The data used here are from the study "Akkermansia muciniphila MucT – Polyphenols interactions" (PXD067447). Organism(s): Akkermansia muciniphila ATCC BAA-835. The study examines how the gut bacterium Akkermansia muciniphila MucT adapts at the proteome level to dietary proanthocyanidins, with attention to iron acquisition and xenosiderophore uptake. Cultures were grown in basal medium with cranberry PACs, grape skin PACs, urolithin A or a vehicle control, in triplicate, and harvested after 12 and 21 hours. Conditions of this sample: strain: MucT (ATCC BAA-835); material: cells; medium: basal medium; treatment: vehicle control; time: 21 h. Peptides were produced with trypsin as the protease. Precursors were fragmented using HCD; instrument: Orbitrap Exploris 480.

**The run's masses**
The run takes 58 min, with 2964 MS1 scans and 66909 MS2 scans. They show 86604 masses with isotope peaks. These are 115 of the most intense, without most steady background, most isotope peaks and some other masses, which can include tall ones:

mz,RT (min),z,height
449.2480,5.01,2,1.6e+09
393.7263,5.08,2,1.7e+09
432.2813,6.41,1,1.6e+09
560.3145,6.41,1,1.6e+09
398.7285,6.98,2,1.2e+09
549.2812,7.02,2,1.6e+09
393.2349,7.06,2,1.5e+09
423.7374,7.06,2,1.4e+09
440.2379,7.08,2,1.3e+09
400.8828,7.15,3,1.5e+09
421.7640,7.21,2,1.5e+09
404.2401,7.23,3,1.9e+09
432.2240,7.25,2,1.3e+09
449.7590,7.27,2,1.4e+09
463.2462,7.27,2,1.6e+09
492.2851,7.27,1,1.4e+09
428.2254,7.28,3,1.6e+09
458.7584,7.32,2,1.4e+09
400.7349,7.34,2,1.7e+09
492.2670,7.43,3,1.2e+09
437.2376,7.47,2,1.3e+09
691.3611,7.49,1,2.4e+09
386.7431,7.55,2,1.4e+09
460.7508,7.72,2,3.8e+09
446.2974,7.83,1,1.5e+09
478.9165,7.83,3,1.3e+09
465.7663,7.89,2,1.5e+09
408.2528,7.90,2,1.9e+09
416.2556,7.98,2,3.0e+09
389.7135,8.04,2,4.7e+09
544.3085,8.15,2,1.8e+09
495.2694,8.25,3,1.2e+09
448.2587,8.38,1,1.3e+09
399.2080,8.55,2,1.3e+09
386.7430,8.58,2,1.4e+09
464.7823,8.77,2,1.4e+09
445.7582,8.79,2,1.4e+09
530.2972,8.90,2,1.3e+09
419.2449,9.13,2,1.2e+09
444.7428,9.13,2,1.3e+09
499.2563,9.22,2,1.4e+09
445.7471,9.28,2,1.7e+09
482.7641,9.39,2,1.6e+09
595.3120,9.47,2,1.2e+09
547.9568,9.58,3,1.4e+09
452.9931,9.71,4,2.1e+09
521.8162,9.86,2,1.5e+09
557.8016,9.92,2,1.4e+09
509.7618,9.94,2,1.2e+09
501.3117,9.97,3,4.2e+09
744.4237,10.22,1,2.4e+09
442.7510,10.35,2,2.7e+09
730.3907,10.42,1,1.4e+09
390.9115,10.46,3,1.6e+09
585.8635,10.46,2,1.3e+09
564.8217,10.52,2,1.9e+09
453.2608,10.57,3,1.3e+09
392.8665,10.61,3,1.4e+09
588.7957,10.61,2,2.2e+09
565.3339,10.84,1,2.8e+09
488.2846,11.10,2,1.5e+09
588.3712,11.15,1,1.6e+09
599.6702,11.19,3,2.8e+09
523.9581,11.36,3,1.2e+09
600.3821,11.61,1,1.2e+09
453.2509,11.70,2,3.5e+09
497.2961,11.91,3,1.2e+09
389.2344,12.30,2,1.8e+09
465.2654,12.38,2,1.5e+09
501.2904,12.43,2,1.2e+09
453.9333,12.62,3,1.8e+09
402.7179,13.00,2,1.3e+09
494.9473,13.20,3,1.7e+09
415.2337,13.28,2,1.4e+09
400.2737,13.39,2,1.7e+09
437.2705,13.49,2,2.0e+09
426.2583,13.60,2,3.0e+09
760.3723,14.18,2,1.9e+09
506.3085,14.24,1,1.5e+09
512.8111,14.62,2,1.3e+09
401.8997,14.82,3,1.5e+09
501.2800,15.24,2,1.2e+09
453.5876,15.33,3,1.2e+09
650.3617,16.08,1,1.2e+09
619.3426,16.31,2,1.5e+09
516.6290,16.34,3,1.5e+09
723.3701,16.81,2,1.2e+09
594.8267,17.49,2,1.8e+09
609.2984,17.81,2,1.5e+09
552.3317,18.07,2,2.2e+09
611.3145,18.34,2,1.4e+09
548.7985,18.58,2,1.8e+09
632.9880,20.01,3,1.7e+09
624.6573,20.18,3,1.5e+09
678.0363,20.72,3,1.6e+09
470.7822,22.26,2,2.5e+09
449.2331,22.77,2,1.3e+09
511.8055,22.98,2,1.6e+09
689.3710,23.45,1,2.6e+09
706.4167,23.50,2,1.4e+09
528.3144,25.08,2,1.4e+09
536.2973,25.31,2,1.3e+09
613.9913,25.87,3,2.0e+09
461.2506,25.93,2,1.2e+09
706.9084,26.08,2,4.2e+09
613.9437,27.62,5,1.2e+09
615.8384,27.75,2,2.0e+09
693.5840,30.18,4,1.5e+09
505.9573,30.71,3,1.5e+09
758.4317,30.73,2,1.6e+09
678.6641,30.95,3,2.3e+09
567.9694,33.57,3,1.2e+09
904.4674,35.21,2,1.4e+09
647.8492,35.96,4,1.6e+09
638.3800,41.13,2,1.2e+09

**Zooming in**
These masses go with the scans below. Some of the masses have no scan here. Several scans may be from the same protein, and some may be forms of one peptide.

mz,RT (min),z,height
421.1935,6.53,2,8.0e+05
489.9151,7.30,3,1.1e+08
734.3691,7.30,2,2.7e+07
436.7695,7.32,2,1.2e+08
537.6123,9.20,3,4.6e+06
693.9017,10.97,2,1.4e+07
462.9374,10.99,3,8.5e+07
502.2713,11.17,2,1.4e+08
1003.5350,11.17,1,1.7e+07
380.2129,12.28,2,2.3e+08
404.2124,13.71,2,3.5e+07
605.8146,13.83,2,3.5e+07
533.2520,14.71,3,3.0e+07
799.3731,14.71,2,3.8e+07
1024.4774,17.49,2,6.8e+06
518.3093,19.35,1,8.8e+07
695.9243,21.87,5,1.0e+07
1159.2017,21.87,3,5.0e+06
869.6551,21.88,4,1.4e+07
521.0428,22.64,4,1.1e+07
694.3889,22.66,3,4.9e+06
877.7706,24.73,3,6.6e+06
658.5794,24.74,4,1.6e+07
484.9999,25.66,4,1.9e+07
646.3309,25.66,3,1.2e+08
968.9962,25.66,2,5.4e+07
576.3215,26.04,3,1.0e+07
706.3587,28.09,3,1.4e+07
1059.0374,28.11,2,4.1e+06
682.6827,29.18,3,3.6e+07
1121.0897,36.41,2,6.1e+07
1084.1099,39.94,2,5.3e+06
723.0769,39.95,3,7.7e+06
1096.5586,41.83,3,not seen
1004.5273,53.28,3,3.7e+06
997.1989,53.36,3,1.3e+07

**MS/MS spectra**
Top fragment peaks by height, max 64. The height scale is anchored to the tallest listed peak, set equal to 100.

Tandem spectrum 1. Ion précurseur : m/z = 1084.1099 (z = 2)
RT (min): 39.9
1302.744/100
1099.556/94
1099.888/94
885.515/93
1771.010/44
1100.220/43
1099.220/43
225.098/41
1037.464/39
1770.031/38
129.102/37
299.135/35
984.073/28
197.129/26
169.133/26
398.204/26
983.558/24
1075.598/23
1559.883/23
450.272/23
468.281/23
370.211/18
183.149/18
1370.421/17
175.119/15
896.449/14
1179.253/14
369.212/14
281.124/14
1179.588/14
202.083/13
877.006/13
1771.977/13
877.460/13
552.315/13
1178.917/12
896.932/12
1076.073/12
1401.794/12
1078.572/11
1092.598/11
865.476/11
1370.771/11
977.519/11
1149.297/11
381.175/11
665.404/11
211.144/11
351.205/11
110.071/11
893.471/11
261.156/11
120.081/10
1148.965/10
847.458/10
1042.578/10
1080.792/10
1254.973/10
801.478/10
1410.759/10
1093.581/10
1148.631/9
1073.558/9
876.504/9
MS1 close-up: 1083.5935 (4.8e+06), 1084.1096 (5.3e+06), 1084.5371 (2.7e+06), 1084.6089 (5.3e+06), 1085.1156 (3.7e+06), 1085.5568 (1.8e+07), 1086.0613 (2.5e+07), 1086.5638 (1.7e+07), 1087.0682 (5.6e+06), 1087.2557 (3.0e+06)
Best match: NSPVPIGTVPIYQALEKVGGK (confidence 90%)
Explained peaks: y1-H2O (129.102); b2 (202.083); y3 (261.156); b3-H2O (281.124); b3 (299.135); internal PIGT (369.212); a4 (370.211); b4-NH3 (381.175); b4 (398.204); internal PIGTV (468.281); y8 (801.478); b9-H2O (847.458); b9 (865.476); y17-H2O++ (876.504); y17-NH3++ (877.006); y17++ (885.515); y19++ (983.558); b11 (1075.598); y10 (1092.598); y12 (1302.744); y13 (1401.794); y15 (1559.883); y17 (1770.031)

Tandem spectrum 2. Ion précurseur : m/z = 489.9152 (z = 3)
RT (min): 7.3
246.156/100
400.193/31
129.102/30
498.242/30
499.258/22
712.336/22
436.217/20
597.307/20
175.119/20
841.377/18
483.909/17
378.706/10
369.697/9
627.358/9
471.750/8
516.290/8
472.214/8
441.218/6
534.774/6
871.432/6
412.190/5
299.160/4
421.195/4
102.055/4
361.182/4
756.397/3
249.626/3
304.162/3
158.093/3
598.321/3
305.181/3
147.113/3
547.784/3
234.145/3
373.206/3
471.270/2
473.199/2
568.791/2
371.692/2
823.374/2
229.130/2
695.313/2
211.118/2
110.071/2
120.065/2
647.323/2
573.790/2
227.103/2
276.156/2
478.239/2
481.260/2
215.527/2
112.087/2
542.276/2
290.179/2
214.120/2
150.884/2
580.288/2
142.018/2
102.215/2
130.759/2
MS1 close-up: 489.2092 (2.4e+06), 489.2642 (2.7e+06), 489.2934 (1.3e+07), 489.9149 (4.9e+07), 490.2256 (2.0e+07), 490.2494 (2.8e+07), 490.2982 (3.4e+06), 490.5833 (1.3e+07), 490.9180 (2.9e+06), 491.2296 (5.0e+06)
Best match: ARGDVKEDVGHER (confidence 99%)
Explained peaks: imm. E (102.055); imm. H (110.071); imm. R-NH3 (112.087); y1-NH3 (158.093); y1 (175.119); b2-NH3 (211.118); y4++ (249.626); y5++ (299.160); y2 (304.162); b6-H2O++ (305.181); b7-H2O++ (369.697); b7++ (378.706); b4 (400.193); y7-H2O++ (412.190); y7++ (421.195); b8++ (436.217); y3 (441.218); a5 (471.270); b5-H2O (481.260); precursor-H2O+++ (483.909); y4 (498.242); b5 (499.258); y9++ (534.774); b11-H2O++ (573.790); y5-NH3 (580.288); y5 (597.307); b6 (627.358); b12++ (647.323); y6-NH3 (695.313); y6 (712.336); b7 (756.397); y7-H2O (823.374); y7 (841.377); b8 (871.432)

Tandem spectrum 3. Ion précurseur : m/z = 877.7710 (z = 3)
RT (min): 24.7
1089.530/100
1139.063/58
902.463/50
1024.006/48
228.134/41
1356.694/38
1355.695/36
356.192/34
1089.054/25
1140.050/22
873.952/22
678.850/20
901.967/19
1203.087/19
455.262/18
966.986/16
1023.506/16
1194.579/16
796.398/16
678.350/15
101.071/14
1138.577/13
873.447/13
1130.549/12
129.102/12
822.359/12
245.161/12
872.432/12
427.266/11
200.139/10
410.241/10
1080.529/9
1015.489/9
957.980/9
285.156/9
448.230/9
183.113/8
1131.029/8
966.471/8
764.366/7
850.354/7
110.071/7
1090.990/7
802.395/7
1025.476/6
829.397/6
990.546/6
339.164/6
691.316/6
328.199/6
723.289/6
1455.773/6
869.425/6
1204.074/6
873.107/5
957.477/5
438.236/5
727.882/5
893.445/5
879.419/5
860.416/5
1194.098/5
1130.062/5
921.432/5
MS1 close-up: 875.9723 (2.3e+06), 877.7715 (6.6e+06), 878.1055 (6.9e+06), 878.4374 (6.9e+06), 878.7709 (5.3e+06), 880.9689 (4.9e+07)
Best match: AGVQVMNEGPGHVPMHLIRENMSK (confidence 99%)
Explained peaks: a2 (101.071); imm. H (110.071); y1-H2O (129.102); a3 (200.139); b3 (228.134); internal GVQ (285.156); a4 (328.199); b4-NH3 (339.164); b4 (356.192); a5 (427.266); b5-NH3 (438.236); b5 (455.262); y11++ (678.350); y11++ isotope (678.850); y12++ (727.882); y6 (764.366); y13++ (796.398); b8 (829.397); y7-NH3 (860.416); b17-NH3++ (869.425); y15++ (873.447); y15++ isotope (873.952); y16-NH3++ (893.445); y16++ (901.967); y17-H2O++ (957.477); y17-NH3++ (957.980); y17++ (966.471); y8 (990.546); y18++ (1023.506); y19-NH3++ (1080.529); y20-NH3++ (1130.062); y20++ (1138.577); y21-NH3++ (1194.098); y11 (1355.695); y11 isotope (1356.694)

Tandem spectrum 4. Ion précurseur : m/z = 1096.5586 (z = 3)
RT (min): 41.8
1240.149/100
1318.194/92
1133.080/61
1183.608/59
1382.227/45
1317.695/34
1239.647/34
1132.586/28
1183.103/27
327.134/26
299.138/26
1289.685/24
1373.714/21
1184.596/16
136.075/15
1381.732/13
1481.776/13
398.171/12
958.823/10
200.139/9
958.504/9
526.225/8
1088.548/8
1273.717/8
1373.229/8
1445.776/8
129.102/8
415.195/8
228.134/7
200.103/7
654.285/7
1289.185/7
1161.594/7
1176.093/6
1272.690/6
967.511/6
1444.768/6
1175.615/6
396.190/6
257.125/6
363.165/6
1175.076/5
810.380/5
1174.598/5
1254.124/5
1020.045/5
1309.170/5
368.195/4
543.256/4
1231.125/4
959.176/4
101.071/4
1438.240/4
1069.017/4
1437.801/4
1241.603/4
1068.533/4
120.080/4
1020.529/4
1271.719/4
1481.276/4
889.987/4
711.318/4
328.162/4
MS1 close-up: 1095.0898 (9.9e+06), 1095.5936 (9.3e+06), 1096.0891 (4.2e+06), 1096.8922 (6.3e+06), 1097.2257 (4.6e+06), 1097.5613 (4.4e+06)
Best match: YYAQQGVITPEMEFVAIRENLGREQAFK (confidence 90%)
Explained peaks: imm. Q (101.071); imm. F (120.080); y1-H2O (129.102); imm. Y (136.075); a2 (299.138); b2 (327.134); internal AQQ (328.162); internal YAQ (363.165); b3 (398.171); b4 (526.225); b5 (654.285); b6 (711.318); b7 (810.380); y19++ (1132.586); y19++ isotope (1133.080); y10-NH3 (1174.598); y20++ (1183.103); y20++ isotope (1183.608); y21-NH3++ (1231.125); y21++ (1239.647); y22++ (1289.185); y23-NH3++ (1309.170); y23++ (1317.695); y23++ isotope (1318.194); y24-NH3++ (1373.229); y24++ (1381.732); y25++ (1445.776); y26++ (1481.276); y26++ isotope (1481.776)

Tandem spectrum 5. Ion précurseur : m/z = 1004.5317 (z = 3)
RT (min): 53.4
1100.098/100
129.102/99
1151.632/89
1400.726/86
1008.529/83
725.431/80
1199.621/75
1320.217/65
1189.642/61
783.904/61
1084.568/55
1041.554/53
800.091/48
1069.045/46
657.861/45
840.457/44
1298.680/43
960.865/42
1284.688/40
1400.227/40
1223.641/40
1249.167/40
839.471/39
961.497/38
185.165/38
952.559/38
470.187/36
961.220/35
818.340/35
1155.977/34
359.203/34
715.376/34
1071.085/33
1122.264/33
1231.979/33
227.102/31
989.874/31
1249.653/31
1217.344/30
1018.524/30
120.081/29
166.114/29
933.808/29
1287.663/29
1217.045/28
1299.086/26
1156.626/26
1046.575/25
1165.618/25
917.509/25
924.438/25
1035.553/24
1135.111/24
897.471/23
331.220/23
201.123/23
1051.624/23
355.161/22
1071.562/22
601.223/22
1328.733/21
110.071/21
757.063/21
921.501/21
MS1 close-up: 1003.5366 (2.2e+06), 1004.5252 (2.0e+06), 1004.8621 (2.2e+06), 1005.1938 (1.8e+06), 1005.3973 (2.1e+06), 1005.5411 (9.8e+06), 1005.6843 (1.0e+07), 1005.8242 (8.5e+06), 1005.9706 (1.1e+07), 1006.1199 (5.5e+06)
Best match: IVPEQDMPFLADGTPVDIVLNPLGVPSR with a sodium ion in place of a proton (+21.982 Da); the site is not settled (confidence 40%)
Explained peaks: imm. F (120.081); a2 (185.165); y3 (359.203); y7 (725.431); y8 (839.471); y18++ (921.501); y26+++ (933.808); y9 (952.559); y10 (1051.624); y21++ (1100.098); y22-H2O++ (1156.626); y22++ (1165.618); y26++ (1400.227); y26++ isotope (1400.726)

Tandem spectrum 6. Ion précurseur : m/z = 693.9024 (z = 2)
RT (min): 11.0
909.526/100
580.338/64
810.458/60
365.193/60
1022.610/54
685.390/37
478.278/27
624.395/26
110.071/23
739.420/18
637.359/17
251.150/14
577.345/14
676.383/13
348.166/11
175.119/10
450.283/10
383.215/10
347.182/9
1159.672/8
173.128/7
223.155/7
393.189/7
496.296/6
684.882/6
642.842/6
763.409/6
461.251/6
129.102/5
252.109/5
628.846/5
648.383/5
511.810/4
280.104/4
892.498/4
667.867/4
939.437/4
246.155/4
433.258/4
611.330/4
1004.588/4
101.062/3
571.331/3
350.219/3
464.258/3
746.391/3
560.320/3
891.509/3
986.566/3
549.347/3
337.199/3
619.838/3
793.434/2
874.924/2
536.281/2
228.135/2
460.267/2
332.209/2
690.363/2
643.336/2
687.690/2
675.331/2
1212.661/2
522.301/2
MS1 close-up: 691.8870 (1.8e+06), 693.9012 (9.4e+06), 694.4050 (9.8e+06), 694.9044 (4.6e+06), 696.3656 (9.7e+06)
Best match: LNHLVADKIHAR (confidence 99%)
Explained peaks: imm. H (110.071); y1 (175.119); internal HL-CO (223.155); b2 (228.135); y2 (246.155); internal HL (251.150); internal NH (252.109); a3 (337.199); b3-H2O (347.182); b3-NH3 (348.166); internal HLV (350.219); b3 (365.193); y3 (383.215); a4 (450.283); b4-H2O (460.267); b4-NH3 (461.251); internal NHLV (464.258); b4 (478.278); y4 (496.296); y9++ (511.810); a5 (549.347); b5-NH3 (560.320); b10++ (571.331); b5 (577.345); y10++ (580.338); y5 (624.395); y11-NH3++ (628.846); y11++ (637.359); b6 (648.383); precursor-NH3++ (685.390); y6 (739.420); b7 (763.409); y7-NH3 (793.434); y7 (810.458); b8 (891.509); y8-NH3 (892.498); y8 (909.526); b9 (1004.588); y9 (1022.610); y10 (1159.672)

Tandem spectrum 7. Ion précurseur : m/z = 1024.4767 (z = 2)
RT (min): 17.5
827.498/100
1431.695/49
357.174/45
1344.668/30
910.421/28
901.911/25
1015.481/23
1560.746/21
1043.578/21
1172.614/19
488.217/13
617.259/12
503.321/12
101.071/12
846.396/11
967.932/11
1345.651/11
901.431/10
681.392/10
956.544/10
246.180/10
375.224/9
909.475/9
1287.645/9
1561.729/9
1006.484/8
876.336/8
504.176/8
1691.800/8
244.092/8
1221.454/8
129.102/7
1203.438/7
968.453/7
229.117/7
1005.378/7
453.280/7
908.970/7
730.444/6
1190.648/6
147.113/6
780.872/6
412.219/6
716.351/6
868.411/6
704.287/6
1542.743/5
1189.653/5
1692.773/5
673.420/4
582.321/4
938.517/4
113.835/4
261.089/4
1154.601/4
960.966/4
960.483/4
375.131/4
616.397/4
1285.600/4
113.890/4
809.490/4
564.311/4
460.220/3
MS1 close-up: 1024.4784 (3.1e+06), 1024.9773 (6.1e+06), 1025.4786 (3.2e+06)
Best match: LDQMESGDESEPGGLKEVK (confidence 99%)
Explained peaks: imm. Q (101.071); y1-H2O (129.102); y1 (147.113); b2 (229.117); internal DQ (244.092); y2 (246.180); internal ME (261.089); b3 (357.174); internal DQM (375.131); y3 (375.224); internal PGGLK (453.280); a4 (460.220); b4 (488.217); y4 (503.321); internal DQME (504.176); internal PGGLKE (582.321); y5 (616.397); b5 (617.259); y6 (673.420); b6 (704.287); y14++ (716.351); y7 (730.444); y15++ (780.872); y8-H2O (809.490); y8 (827.498); y16++ (846.396); b8 (876.336); y17-H2O++ (901.431); y17-NH3++ (901.911); y17++ (910.421); y9-H2O (938.517); y9 (956.544); y18++ (967.932); b9 (1005.378); precursor-H2O++ (1015.481); y10 (1043.578); y11-H2O (1154.601); y11 (1172.614); b11-H2O (1203.438); b11 (1221.454); y12 (1287.645); y13 (1344.668); y14 (1431.695); y15-H2O (1542.743); y15 (1560.746); y16 (1691.800)

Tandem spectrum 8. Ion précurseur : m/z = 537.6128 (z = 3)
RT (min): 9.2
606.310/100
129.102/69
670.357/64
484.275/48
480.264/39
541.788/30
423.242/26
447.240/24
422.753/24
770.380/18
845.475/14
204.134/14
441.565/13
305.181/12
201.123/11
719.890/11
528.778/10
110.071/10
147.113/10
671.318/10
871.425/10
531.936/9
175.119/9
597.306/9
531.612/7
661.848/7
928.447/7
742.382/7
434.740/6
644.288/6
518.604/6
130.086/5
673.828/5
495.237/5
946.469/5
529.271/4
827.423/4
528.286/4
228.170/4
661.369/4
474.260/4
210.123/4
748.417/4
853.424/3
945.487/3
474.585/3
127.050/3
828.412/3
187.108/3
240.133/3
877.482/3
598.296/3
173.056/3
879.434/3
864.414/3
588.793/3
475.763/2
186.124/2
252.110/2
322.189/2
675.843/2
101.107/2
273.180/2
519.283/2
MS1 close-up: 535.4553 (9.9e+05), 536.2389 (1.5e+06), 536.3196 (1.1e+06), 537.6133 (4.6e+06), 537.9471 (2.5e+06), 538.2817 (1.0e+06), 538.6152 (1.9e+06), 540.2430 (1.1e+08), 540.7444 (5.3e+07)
Best match: GDVKEDVGHERTLR (confidence 99%)
Explained peaks: imm. K (101.107); imm. H (110.071); b2 (173.056); y1 (175.119); y3-H2O++ (186.124); internal VK (228.170); y4++ (273.180); y7++ (434.740); y11+++ (447.240); y8-NH3++ (475.763); y12+++ (480.264); y8++ (484.275); y13+++ (518.604); precursor-H2O+++ (531.612); precursor-NH3+++ (531.936); y9++ (541.788); y10-H2O++ (597.306); y10++ (606.310); b6 (644.288); y11-NH3++ (661.848); y11++ (670.357); y12++ (719.890)

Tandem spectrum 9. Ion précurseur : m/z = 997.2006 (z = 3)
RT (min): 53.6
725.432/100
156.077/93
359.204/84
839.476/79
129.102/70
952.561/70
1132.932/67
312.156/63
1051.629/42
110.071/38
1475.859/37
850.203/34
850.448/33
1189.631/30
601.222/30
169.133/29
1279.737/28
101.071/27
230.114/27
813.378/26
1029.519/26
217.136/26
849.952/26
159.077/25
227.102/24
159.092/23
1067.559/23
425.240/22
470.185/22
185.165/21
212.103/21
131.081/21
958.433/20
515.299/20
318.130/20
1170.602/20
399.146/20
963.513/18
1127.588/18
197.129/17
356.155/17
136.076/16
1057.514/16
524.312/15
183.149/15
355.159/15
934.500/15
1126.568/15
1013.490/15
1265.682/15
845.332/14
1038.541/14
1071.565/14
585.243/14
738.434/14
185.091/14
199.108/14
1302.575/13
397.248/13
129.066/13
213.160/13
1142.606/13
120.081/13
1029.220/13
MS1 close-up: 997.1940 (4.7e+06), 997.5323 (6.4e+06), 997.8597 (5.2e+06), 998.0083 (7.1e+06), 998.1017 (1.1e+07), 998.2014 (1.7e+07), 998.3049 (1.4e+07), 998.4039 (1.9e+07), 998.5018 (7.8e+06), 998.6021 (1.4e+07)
Best match: IVPEQDMPFLADGTPVDIVLNPLGVPSR (confidence 90%)
Explained peaks: imm. Q (101.071); imm. F (120.081); a2 (185.165); b2 (213.160); internal PVD (312.156); y3 (359.204); internal PVDI (425.240); y5 (515.299); internal PVDIV (524.312); y7 (725.432); y14++ (738.434); b7 (813.378); y8 (839.476); y9 (952.561); y10 (1051.629); b9 (1057.514); b10 (1170.602); y12 (1279.737); y14 (1475.859)

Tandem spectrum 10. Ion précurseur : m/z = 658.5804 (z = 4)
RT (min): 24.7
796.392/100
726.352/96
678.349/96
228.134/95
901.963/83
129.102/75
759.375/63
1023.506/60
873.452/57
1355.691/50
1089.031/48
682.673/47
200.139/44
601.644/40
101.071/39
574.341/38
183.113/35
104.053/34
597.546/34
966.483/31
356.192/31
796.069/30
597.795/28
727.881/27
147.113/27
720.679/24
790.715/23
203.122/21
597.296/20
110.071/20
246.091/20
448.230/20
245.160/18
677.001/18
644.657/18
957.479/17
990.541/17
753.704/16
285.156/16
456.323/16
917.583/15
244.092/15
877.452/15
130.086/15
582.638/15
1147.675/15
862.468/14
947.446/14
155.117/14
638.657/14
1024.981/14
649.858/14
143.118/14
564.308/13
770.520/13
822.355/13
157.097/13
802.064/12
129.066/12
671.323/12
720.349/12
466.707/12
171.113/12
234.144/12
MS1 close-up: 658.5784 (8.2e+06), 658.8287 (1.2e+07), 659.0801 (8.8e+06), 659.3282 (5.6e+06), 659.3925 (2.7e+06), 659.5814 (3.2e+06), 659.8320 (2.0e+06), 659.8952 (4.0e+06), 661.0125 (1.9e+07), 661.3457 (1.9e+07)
Same neutral mass as scan 3, at another charge and at about the same time. Shared peaks include that scan's y8, y11, y11++, y12++, y15++, y16++, y17++ and y18++.
Best match: AGVQVMNEGPGHVPMHLIRENMSK (confidence 99%)
Explained peaks: a2 (101.071); imm. M (104.053); imm. H (110.071); b2 (129.066); y1-H2O (129.102); y1-NH3 (130.086); y1 (147.113); internal GV (157.097); a3 (200.139); b3 (228.134); y2 (234.144); internal NE (244.092); internal MN (246.091); internal GVQ (285.156); b4 (356.192); y9++ (564.308); y15+++ (582.638); y16+++ (601.644); y17+++ (644.657); y11++ (678.349); y18+++ (682.673); y19+++ (726.352); y12++ (727.881); y20+++ (759.375); y21+++ (802.064); y15++ (873.452); y7 (877.452); y16++ (901.963); y17-H2O++ (957.479); y17++ (966.483); y8 (990.541); y18++ (1023.506); y19++ (1089.031); y11 (1355.691)

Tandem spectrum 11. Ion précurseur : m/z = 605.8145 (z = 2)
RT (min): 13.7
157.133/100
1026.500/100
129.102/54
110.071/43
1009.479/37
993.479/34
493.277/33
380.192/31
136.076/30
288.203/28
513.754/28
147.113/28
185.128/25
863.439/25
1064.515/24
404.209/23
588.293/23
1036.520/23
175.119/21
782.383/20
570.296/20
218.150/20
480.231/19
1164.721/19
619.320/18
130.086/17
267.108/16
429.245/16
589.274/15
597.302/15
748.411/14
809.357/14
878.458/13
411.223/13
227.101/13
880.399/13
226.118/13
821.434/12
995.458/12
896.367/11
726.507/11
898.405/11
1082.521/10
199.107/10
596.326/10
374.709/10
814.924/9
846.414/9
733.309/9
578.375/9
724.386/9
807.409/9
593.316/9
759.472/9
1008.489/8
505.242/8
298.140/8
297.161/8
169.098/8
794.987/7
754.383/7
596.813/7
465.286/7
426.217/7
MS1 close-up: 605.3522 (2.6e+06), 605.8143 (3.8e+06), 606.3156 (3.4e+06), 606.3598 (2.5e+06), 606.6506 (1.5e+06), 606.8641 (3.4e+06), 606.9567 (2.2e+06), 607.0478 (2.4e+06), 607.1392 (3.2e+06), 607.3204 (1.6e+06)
Best match: AIYDRYPNAK (confidence 99%)
Explained peaks: y1-H2O (129.102); y1-NH3 (130.086); imm. Y (136.076); y1 (147.113); a2 (157.133); b2 (185.128); y2 (218.150); y6++ (374.709); y4 (429.245); y8-NH3++ (505.242); y8++ (513.754); y9++ (570.296); precursor-H2O++ (596.813); precursor-NH3++ (597.302); b5 (619.320); y6 (748.411); a6 (754.383); b6 (782.383); y7-NH3 (846.414); y7 (863.439); b8 (993.479); y8-H2O (1008.489); y8-NH3 (1009.479); y8 (1026.500); a9 (1036.520); b9 (1064.515)

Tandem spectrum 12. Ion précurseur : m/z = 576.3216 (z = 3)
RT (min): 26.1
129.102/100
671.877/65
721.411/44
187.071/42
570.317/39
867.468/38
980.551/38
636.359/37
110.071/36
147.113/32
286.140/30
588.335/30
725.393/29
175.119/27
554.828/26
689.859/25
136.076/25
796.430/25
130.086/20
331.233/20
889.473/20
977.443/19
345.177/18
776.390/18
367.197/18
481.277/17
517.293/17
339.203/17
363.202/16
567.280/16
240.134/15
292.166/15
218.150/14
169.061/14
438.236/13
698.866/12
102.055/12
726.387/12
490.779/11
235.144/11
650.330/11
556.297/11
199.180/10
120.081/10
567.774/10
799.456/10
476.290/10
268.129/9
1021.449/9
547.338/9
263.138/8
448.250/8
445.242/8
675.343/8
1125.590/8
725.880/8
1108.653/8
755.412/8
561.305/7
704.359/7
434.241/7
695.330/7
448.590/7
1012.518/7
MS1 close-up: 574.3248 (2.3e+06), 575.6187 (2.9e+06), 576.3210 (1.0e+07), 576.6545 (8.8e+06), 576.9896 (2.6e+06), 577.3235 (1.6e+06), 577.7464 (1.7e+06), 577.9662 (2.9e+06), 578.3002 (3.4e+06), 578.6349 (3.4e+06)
Best match: EGVVAYKLAAHAADLAK (confidence 99%)
Explained peaks: a1 (102.055); imm. H (110.071); y1-H2O (129.102); y1-NH3 (130.086); imm. Y (136.076); y1 (147.113); b2-H2O (169.061); b2 (187.071); y2 (218.150); b3-H2O (268.129); b3 (286.140); internal YK (292.166); y3 (331.233); y7++ (363.202); b4-H2O (367.197); y9++ (434.241); b5-H2O (438.236); internal AYKL (476.290); y14+++ (481.277); y10++ (490.779); y5 (517.293); y11++ (554.828); b11-H2O++ (561.305); b11++ (570.317); y6 (588.335); y12++ (636.359); y13++ (671.877); b14-H2O++ (689.859); b14++ (698.866); y14++ (721.411); y7 (725.393); b15++ (755.412); y8 (796.430); y16++ (799.456); y9 (867.468); y10 (980.551); y11 (1108.653)

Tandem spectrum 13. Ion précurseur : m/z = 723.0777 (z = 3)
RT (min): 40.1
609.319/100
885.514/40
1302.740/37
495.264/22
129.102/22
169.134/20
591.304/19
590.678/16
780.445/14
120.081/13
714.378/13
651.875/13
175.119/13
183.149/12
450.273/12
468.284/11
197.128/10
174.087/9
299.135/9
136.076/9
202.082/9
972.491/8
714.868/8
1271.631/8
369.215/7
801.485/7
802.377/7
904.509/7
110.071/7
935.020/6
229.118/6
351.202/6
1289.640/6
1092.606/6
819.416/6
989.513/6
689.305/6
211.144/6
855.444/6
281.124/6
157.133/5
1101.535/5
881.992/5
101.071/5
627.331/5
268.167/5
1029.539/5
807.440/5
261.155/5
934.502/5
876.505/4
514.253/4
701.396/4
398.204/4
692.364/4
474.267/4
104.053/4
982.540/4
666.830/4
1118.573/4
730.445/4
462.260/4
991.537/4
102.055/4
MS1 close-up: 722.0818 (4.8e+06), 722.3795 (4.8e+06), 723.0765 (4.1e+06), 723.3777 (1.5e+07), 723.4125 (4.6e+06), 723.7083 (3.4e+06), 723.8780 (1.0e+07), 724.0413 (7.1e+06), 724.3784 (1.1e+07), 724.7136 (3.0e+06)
Same neutral mass as scan 1, in a different charge state and at about the same time. Shared peaks include scan 1's b2, b3, b4, y3, y8, y10, y12 and y17++.
Best match: NSPVPIGTVPIYQALEKVGGK (confidence 99%)
Explained peaks: imm. Q (101.071); imm. E (102.055); y1-H2O (129.102); imm. Y (136.076); a2 (174.087); b2 (202.082); y3 (261.155); internal PIG (268.167); b3-H2O (281.124); b3 (299.135); internal PIGT (369.215); b4 (398.204); internal PIGTV (468.284); y12++ (651.875); y7 (730.445); y15++ (780.445); y8 (801.485); y17-H2O++ (876.505); y17++ (885.514); b17++ (904.509); b19++ (982.540); y10 (1092.606); y12 (1302.740)
Probably mixed in: LDVEGILDEMRR (2+, m/z 723.38): y1 (175.119); b2 (229.118); y3 (462.260); b5 (514.253); y4 (591.304); b6 (627.331); y6 (819.416); b8 (855.444); b11 (1271.631)

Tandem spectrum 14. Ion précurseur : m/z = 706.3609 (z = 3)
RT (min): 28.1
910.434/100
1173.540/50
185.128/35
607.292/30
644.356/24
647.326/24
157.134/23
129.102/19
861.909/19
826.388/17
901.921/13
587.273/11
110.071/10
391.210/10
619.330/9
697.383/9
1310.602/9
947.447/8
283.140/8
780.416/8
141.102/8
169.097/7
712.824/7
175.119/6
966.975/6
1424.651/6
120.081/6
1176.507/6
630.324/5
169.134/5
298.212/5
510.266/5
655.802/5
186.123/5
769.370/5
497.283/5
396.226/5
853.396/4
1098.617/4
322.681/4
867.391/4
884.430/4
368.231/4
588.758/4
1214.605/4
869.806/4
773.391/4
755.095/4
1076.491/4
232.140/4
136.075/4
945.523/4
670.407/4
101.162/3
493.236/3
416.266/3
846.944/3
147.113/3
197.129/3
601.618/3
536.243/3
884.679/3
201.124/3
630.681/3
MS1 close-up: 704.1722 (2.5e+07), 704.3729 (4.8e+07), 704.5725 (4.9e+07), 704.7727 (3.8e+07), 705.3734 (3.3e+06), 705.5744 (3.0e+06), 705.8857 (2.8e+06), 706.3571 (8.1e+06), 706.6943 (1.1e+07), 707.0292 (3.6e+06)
Best match: ALIPANINHPEC(pam)EPMAIGR (confidence 90%)
Explained peaks: imm. H (110.071); internal PA-CO (141.102); a2 (157.134); internal PA (169.097); y1 (175.119); b2 (185.128); y2 (232.140); internal PAN (283.140); b3 (298.212); y6++ (322.681); internal IPAN (396.226); y4 (416.266); internal PANIN (510.266); y10++ (587.273); y16+++ (607.292); y6 (644.356); internal PANINH (647.326); y11++ (655.802); y12++ (712.824); y13++ (769.370); y7 (773.391); y14++ (826.388); y15-NH3++ (853.396); y15++ (861.909); y16-NH3++ (901.921); y16++ (910.434); y8 (947.447); y17++ (966.975); y9 (1076.491); y10 (1173.540); y11 (1310.602); y12 (1424.651)

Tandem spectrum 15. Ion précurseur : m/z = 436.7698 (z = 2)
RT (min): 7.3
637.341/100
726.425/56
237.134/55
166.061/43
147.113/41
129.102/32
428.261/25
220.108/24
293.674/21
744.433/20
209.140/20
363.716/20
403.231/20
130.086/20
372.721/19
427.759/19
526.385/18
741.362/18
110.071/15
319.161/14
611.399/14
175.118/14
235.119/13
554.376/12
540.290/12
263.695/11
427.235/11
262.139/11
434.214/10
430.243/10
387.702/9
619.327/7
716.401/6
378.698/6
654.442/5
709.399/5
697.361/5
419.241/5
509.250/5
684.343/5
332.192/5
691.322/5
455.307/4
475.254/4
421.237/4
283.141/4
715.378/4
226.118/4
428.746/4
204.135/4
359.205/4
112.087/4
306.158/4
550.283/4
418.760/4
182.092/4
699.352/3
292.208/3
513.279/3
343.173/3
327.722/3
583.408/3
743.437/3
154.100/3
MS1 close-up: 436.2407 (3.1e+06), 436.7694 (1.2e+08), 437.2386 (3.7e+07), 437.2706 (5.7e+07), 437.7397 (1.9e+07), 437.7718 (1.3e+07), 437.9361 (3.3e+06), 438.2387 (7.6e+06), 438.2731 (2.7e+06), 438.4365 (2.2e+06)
Best match: RKLGVGDK (confidence 99%)
Explained peaks: imm. R-NH3 (112.087); y1-H2O (129.102); y1-NH3 (130.086); y1 (147.113); y2 (262.139); y3 (319.161); b7++ (363.716); precursor-H2O++ (427.759); b4 (455.307); y5 (475.254); a5 (526.385); b5 (554.376); a6 (583.408); b6 (611.399); b7-NH3 (709.399); b7 (726.425)

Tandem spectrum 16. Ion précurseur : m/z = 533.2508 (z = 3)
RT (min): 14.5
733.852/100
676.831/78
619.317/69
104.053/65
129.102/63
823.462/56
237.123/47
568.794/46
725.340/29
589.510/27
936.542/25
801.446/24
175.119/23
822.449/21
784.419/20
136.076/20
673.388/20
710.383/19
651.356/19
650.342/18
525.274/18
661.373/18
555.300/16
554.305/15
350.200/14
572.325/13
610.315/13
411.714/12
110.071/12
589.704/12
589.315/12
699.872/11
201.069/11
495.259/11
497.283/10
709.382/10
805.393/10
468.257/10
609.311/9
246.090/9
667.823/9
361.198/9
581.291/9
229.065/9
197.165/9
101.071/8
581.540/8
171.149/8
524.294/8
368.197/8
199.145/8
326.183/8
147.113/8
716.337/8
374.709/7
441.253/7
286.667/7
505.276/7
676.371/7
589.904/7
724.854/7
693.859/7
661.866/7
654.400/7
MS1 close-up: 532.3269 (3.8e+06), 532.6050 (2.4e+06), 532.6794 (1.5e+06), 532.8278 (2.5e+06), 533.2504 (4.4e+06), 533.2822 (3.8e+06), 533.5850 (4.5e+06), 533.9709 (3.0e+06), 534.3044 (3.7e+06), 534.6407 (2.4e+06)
Best match: MNDTSNLSYPGSRR (confidence 99%)
Explained peaks: imm. M (104.053); imm. Y (136.076); y1 (175.119); b2-NH3 (229.065); b2 (246.090); y5++ (286.667); y6++ (368.197); y7++ (411.714); y8++ (468.257); y9++ (525.274); y5-NH3 (555.300); y10++ (568.794); y5 (572.325); y11-H2O++ (610.315); y11++ (619.317); y12-H2O++ (667.823); y12++ (676.831); y13-H2O++ (724.854); y13-NH3++ (725.340); y13++ (733.852); y7-NH3 (805.393)

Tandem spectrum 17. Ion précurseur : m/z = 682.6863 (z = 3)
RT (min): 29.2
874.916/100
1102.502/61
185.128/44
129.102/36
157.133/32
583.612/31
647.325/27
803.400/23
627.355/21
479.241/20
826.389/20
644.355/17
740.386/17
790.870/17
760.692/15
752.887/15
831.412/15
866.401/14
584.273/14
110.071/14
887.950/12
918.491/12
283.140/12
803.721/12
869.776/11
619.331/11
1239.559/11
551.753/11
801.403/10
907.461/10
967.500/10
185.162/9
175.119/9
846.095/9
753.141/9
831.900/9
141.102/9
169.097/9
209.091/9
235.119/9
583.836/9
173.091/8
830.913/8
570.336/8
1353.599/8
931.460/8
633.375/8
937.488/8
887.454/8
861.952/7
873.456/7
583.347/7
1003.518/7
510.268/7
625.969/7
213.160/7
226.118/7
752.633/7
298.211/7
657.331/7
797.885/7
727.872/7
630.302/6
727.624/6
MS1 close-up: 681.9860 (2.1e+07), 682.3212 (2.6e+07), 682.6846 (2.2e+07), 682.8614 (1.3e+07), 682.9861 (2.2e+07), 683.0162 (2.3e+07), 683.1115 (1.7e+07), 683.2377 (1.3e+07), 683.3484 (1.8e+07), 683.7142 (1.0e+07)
Against scan 14, this peptide measures about 71.02 Da lighter. The peaks in common include that scan's b2, b3, y1 and y6. Moved by the same mass, divided by the ion's charge: scan 14's y10 to 1102.502, y10++ to 551.753, y11 to 1239.559, y12 to 1353.599, y14++ to 790.870.
Best match: ALIPANINHPECEPMAIGR (confidence 90%)
Explained peaks: imm. H (110.071); a2 (157.133); y1 (175.119); b2 (185.128); internal PAN (283.140); b3 (298.211); internal PANIN (510.268); y10++ (551.753); y16+++ (583.612); y6 (644.355); internal PANINH (647.325); y14++ (790.870); y15++ (826.389); y16-NH3++ (866.401); y16++ (874.916); y17++ (931.460); y10 (1102.502); y11 (1239.559); y12 (1353.599)

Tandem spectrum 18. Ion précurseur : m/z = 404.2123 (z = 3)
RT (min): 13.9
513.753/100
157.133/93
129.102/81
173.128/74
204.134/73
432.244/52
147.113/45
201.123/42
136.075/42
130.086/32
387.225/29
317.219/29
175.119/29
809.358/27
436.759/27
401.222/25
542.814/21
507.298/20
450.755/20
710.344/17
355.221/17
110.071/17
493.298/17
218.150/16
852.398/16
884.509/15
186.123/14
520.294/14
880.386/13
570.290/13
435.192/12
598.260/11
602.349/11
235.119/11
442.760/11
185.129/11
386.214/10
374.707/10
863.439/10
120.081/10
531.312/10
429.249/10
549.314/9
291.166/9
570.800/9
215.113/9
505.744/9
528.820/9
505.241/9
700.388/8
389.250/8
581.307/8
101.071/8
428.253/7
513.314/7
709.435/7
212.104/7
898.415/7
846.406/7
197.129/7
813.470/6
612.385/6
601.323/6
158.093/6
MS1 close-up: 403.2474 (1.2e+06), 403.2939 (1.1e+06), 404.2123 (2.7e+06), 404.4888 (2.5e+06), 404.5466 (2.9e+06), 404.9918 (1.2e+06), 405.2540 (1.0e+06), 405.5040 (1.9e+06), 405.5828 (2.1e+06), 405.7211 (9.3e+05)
Same neutral mass as scan 11, in a different charge state and at about the same time. Recurring here: scan 11's b2, y1, y2, y4, y6++, y7, y8++ and y9++.
Best match: AIYDRYPNAK (confidence 99%)
Explained peaks: y1-H2O (129.102); y1-NH3 (130.086); imm. Y (136.075); y1 (147.113); a2 (157.133); b2 (185.129); y2-NH3 (201.123); y2 (218.150); y6++ (374.707); y4 (429.249); y8-NH3++ (505.241); y8-NH3++ isotope (505.744); y8++ (513.753); y9++ (570.290); internal YDRY (598.260); y7-NH3 (846.406); y7 (863.439)
Probably mixed in: TVTKHPHVLAVDLGK (4+, m/z 404.49): y2 (204.134); y3 (317.219); y4 (432.244); y5 (531.312); y6 (602.349)

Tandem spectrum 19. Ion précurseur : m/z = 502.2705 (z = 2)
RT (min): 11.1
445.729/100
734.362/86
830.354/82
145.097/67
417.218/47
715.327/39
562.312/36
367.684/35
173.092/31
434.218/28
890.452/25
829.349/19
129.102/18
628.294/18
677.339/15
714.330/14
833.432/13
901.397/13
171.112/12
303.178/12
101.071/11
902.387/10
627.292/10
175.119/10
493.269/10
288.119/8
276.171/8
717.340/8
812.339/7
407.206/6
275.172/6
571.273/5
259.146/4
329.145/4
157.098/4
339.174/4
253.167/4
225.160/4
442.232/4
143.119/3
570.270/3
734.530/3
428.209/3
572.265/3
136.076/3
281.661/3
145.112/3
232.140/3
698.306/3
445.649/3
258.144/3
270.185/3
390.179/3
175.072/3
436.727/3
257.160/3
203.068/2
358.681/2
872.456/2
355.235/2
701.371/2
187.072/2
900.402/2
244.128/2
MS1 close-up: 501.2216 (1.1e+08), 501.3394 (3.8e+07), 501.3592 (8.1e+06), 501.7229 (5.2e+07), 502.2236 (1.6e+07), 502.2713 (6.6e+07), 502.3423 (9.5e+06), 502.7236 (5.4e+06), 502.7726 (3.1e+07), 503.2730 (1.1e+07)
Best match: LGVGDKMAGR (confidence 99%)
Explained peaks: internal GV-CO (129.102); a2 (143.119); internal GV (157.098); b2 (171.112); y1 (175.119); y2 (232.140); internal DK (244.128); b3 (270.185); y5++ (281.661); y3 (303.178); internal GVGD (329.145); y6++ (339.174); y7-H2O++ (358.681); y7++ (367.684); y8++ (417.218); y4 (434.218); y9-H2O++ (436.727); b5 (442.232); y9++ (445.729); precursor-H2O++ (493.269); y5 (562.312); y6 (677.339); b7 (701.371); y7-NH3 (717.340); y7 (734.362); y8 (833.432); y9 (890.452)
Probably mixed in: TADSGYMTR (2+, m/z 501.22): b2 (173.092); b3 (288.119); y3 (407.206); y4 (570.270); y5 (627.292); y7 (829.349)

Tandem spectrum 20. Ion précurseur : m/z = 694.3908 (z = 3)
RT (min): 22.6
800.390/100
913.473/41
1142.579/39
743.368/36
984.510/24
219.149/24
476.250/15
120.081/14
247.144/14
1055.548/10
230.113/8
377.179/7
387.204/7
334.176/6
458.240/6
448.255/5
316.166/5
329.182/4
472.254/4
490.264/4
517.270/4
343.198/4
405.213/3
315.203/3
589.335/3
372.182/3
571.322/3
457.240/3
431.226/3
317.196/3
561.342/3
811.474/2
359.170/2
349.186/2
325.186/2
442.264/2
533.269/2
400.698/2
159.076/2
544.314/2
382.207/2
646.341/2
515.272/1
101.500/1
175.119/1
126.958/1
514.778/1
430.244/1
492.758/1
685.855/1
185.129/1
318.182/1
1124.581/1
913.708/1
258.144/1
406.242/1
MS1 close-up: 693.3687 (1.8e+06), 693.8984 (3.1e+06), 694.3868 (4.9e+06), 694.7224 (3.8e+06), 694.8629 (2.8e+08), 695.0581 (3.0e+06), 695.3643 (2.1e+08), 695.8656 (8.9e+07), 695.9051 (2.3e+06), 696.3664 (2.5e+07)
Best match: LALVHDHIEIEPSPIRNK (confidence 90%)
Explained peaks: b2 (185.129); b6++ (325.186); y7++ (406.242); b9++ (514.778); b10++ (571.322); y7 (811.474)
Probably mixed in: FVSAAIGPEAEAAR (2+, m/z 694.86): y1 (175.119); b2 (247.144); b3 (334.176); b4 (405.213); b5 (476.250); y5 (517.270); b6 (589.335); y7 (743.368); y8 (800.390); y9 (913.473); y10 (984.510); y11 (1055.548); y12 (1142.579)

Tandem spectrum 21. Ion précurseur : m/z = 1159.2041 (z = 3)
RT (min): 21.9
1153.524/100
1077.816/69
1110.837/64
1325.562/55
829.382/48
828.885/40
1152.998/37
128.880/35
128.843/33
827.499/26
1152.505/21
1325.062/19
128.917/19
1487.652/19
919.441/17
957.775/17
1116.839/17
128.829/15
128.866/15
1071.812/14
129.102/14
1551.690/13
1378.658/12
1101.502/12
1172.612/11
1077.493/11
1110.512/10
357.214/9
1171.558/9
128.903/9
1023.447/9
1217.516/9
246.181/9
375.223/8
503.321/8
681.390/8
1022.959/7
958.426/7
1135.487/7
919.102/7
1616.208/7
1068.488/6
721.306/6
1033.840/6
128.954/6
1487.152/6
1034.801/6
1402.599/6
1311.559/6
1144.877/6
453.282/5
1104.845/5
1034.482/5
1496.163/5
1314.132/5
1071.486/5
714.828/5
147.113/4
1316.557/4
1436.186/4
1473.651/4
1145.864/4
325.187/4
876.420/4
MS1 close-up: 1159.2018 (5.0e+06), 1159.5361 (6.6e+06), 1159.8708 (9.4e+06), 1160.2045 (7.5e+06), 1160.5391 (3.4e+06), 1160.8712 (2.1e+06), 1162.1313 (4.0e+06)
Against scan 7, this peptide measures about 1427.65 Da heavier. Shared peaks include scan 7's y1, y2, y3, y4, y8 and y11.
Best match: FTELDDEREHRLDQMESGDESEPGGLKEVK (confidence 90%)
Explained peaks: y1-H2O (129.102); y1 (147.113); y2 (246.181); internal PGGL (325.187); y3-H2O (357.214); y3 (375.223); internal PGGLK (453.282); y4 (503.321); b11++ (714.828); b6 (721.306); y8 (827.499); b13++ (828.885); b13++ isotope (829.382); b15++ (958.426); b16++ (1022.959); b9 (1135.487); b19++ (1152.505); b19++ isotope (1152.998); precursor-NH3+++ (1153.524); y11 (1172.612); b22-NH3++ (1316.557); b22++ (1325.062); b22++ isotope (1325.562); b26++ (1487.152); b26++ isotope (1487.652)

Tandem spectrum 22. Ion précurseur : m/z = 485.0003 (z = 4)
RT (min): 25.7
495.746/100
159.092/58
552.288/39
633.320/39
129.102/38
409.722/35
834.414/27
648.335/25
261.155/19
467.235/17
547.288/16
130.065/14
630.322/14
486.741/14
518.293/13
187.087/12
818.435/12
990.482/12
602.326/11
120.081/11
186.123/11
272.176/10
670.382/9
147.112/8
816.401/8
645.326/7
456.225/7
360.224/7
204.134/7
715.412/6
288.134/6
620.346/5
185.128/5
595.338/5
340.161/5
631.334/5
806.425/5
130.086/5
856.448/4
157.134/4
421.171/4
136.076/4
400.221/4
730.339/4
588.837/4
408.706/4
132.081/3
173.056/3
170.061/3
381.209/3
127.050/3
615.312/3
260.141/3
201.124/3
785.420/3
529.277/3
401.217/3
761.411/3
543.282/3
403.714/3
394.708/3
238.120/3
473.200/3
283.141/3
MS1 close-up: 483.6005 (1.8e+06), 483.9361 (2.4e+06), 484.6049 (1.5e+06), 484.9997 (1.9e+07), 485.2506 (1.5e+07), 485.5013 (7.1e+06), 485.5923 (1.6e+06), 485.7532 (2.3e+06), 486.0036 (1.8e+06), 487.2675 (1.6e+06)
Best match: KVDGFTWIGDGKDGTVGGK (confidence 99%)
Explained peaks: imm. F (120.081); y1-H2O (129.102); y1-NH3 (130.086); y1 (147.112); imm. W (159.092); internal DG (173.056); y2-H2O (186.123); internal TV (201.124); y2 (204.134); internal TW-CO (260.141); y3 (261.155); internal TW (288.134); y4 (360.224); y8++ (381.209); b4 (400.221); internal TWI (401.217); b7-H2O++ (408.706); y9++ (409.722); internal DGFT (421.171); y10++ (467.235); y11-H2O++ (486.741); y11++ (495.746); y6 (518.293); b5-H2O (529.277); y12-H2O++ (543.282); b5 (547.288); y12++ (552.288); y7-H2O (615.312); b6-H2O (630.322); y7 (633.320); y13++ (645.326); b6 (648.335); b14-NH3++ (730.339); y8 (761.411); b7-H2O (816.401); y9 (818.435); b7 (834.414); y11 (990.482)

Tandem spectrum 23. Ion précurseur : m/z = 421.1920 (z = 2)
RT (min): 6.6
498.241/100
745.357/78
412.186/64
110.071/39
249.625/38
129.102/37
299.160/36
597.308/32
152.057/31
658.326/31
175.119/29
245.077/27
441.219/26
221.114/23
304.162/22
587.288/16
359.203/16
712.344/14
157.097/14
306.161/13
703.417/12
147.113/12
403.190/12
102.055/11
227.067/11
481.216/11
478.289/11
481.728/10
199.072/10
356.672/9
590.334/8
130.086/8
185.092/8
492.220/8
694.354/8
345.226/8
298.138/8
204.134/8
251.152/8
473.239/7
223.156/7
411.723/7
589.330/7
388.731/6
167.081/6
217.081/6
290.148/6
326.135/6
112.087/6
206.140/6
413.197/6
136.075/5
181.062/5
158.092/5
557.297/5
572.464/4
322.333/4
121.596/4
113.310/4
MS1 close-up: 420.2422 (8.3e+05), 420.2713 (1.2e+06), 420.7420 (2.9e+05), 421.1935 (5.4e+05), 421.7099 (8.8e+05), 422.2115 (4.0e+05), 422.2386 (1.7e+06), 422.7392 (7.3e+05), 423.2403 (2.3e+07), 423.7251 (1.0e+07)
Relative to scan 2, this peptide measures about 626.35 Da lighter. Shared peaks include that scan's y1, y2, y3, y4, y4++, y5, y5++ and y6. Moved by the same mass: scan 2's b8 to 245.077 (b2 here).
Best match: EDVGHER (confidence 90%)
Explained peaks: a1 (102.055); imm. H (110.071); imm. R-NH3 (112.087); internal VG-CO (129.102); internal VG (157.097); y1-NH3 (158.092); y1 (175.119); a2 (217.081); b2-H2O (227.067); b2 (245.077); y4++ (249.625); y5++ (299.160); y2 (304.162); b3-H2O (326.135); y6++ (356.672); precursor-H2O++ (412.186); y3 (441.219); y4-NH3 (481.216); y4 (498.241); y5 (597.308); y6 (712.344)

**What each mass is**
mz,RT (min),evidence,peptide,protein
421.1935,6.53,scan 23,EDVGHER,thiC
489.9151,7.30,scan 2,ARGDVKEDVGHER,thiC
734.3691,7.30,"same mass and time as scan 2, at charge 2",ARGDVKEDVGHER,thiC
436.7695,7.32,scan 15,RKLGVGDK,rpoB
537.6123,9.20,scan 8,GDVKEDVGHERTLR,thiC
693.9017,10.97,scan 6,LNHLVADKIHAR,rpoB
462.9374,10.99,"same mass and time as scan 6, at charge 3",LNHLVADKIHAR,rpoB
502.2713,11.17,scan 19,LGVGDKMAGR,rpoB
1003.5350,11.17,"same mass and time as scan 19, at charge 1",LGVGDKMAGR,rpoB
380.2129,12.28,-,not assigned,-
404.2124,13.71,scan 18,AIYDRYPNAK,thiC
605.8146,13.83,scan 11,AIYDRYPNAK,thiC
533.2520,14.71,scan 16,MNDTSNLSYPGSRR,thiC
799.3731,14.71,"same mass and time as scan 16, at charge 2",MNDTSNLSYPGSRR,thiC
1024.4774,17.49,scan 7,LDQMESGDESEPGGLKEVK,rpoB
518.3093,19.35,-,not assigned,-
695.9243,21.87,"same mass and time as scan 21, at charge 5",FTELDDEREHRLDQMESGDESEPGGLKEVK,rpoB
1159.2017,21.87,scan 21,FTELDDEREHRLDQMESGDESEPGGLKEVK,rpoB
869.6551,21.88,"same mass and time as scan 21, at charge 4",FTELDDEREHRLDQMESGDESEPGGLKEVK,rpoB
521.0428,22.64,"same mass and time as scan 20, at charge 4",LALVHDHIEIEPSPIRNK,rpoB
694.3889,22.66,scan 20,LALVHDHIEIEPSPIRNK,rpoB
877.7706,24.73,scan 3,AGVQVMNEGPGHVPMHLIRENMSK,thiC
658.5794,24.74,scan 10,AGVQVMNEGPGHVPMHLIRENMSK,thiC
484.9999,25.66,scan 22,KVDGFTWIGDGKDGTVGGK,rpoB
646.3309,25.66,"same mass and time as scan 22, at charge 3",KVDGFTWIGDGKDGTVGGK,rpoB
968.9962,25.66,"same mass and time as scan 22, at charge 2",KVDGFTWIGDGKDGTVGGK,rpoB
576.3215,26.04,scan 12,EGVVAYKLAAHAADLAK,thiC
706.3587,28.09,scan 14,ALIPANINHPEC(pam)EPMAIGR,thiC
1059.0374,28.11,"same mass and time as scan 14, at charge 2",ALIPANINHPEC(pam)EPMAIGR,thiC
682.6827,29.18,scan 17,ALIPANINHPECEPMAIGR,thiC
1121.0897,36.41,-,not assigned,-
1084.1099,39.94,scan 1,NSPVPIGTVPIYQALEKVGGK,thiC
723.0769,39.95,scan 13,NSPVPIGTVPIYQALEKVGGK,thiC
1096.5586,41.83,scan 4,YYAQQGVITPEMEFVAIRENLGREQAFK,thiC
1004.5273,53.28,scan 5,"IVPEQDMPFLADGTPVDIVLNPLGVPSR, carrying a sodium ion in place of a proton (+21.982 Da) at an undetermined site (only a guess)","rpoB, if the peptide is right"
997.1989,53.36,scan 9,IVPEQDMPFLADGTPVDIVLNPLGVPSR,rpoB

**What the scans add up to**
- Scans 1, 2, 3, 4, 8, 10, 11, 12, 13, 14, 16, 17, 18 and 23: 10 peptides of Phosphomethylpyrimidine synthase (thiC, B2UN46). These scans cover residues 1-14, 82-97, 108-145, 216-234, 290-310, 430-453 and 516-532 of its 607 residues.
- Scans 6, 7, 9, 15, 19, 20, 21 and 22: 8 peptides of DNA-directed RNA polymerase subunit beta (rpoB, B2UQY2). These scans cover residues 963-980, 992-1021, 1028-1039, 1049-1076, 1120-1138 and 1164-1175 of its 1312 residues. Scan 5 may belong here too.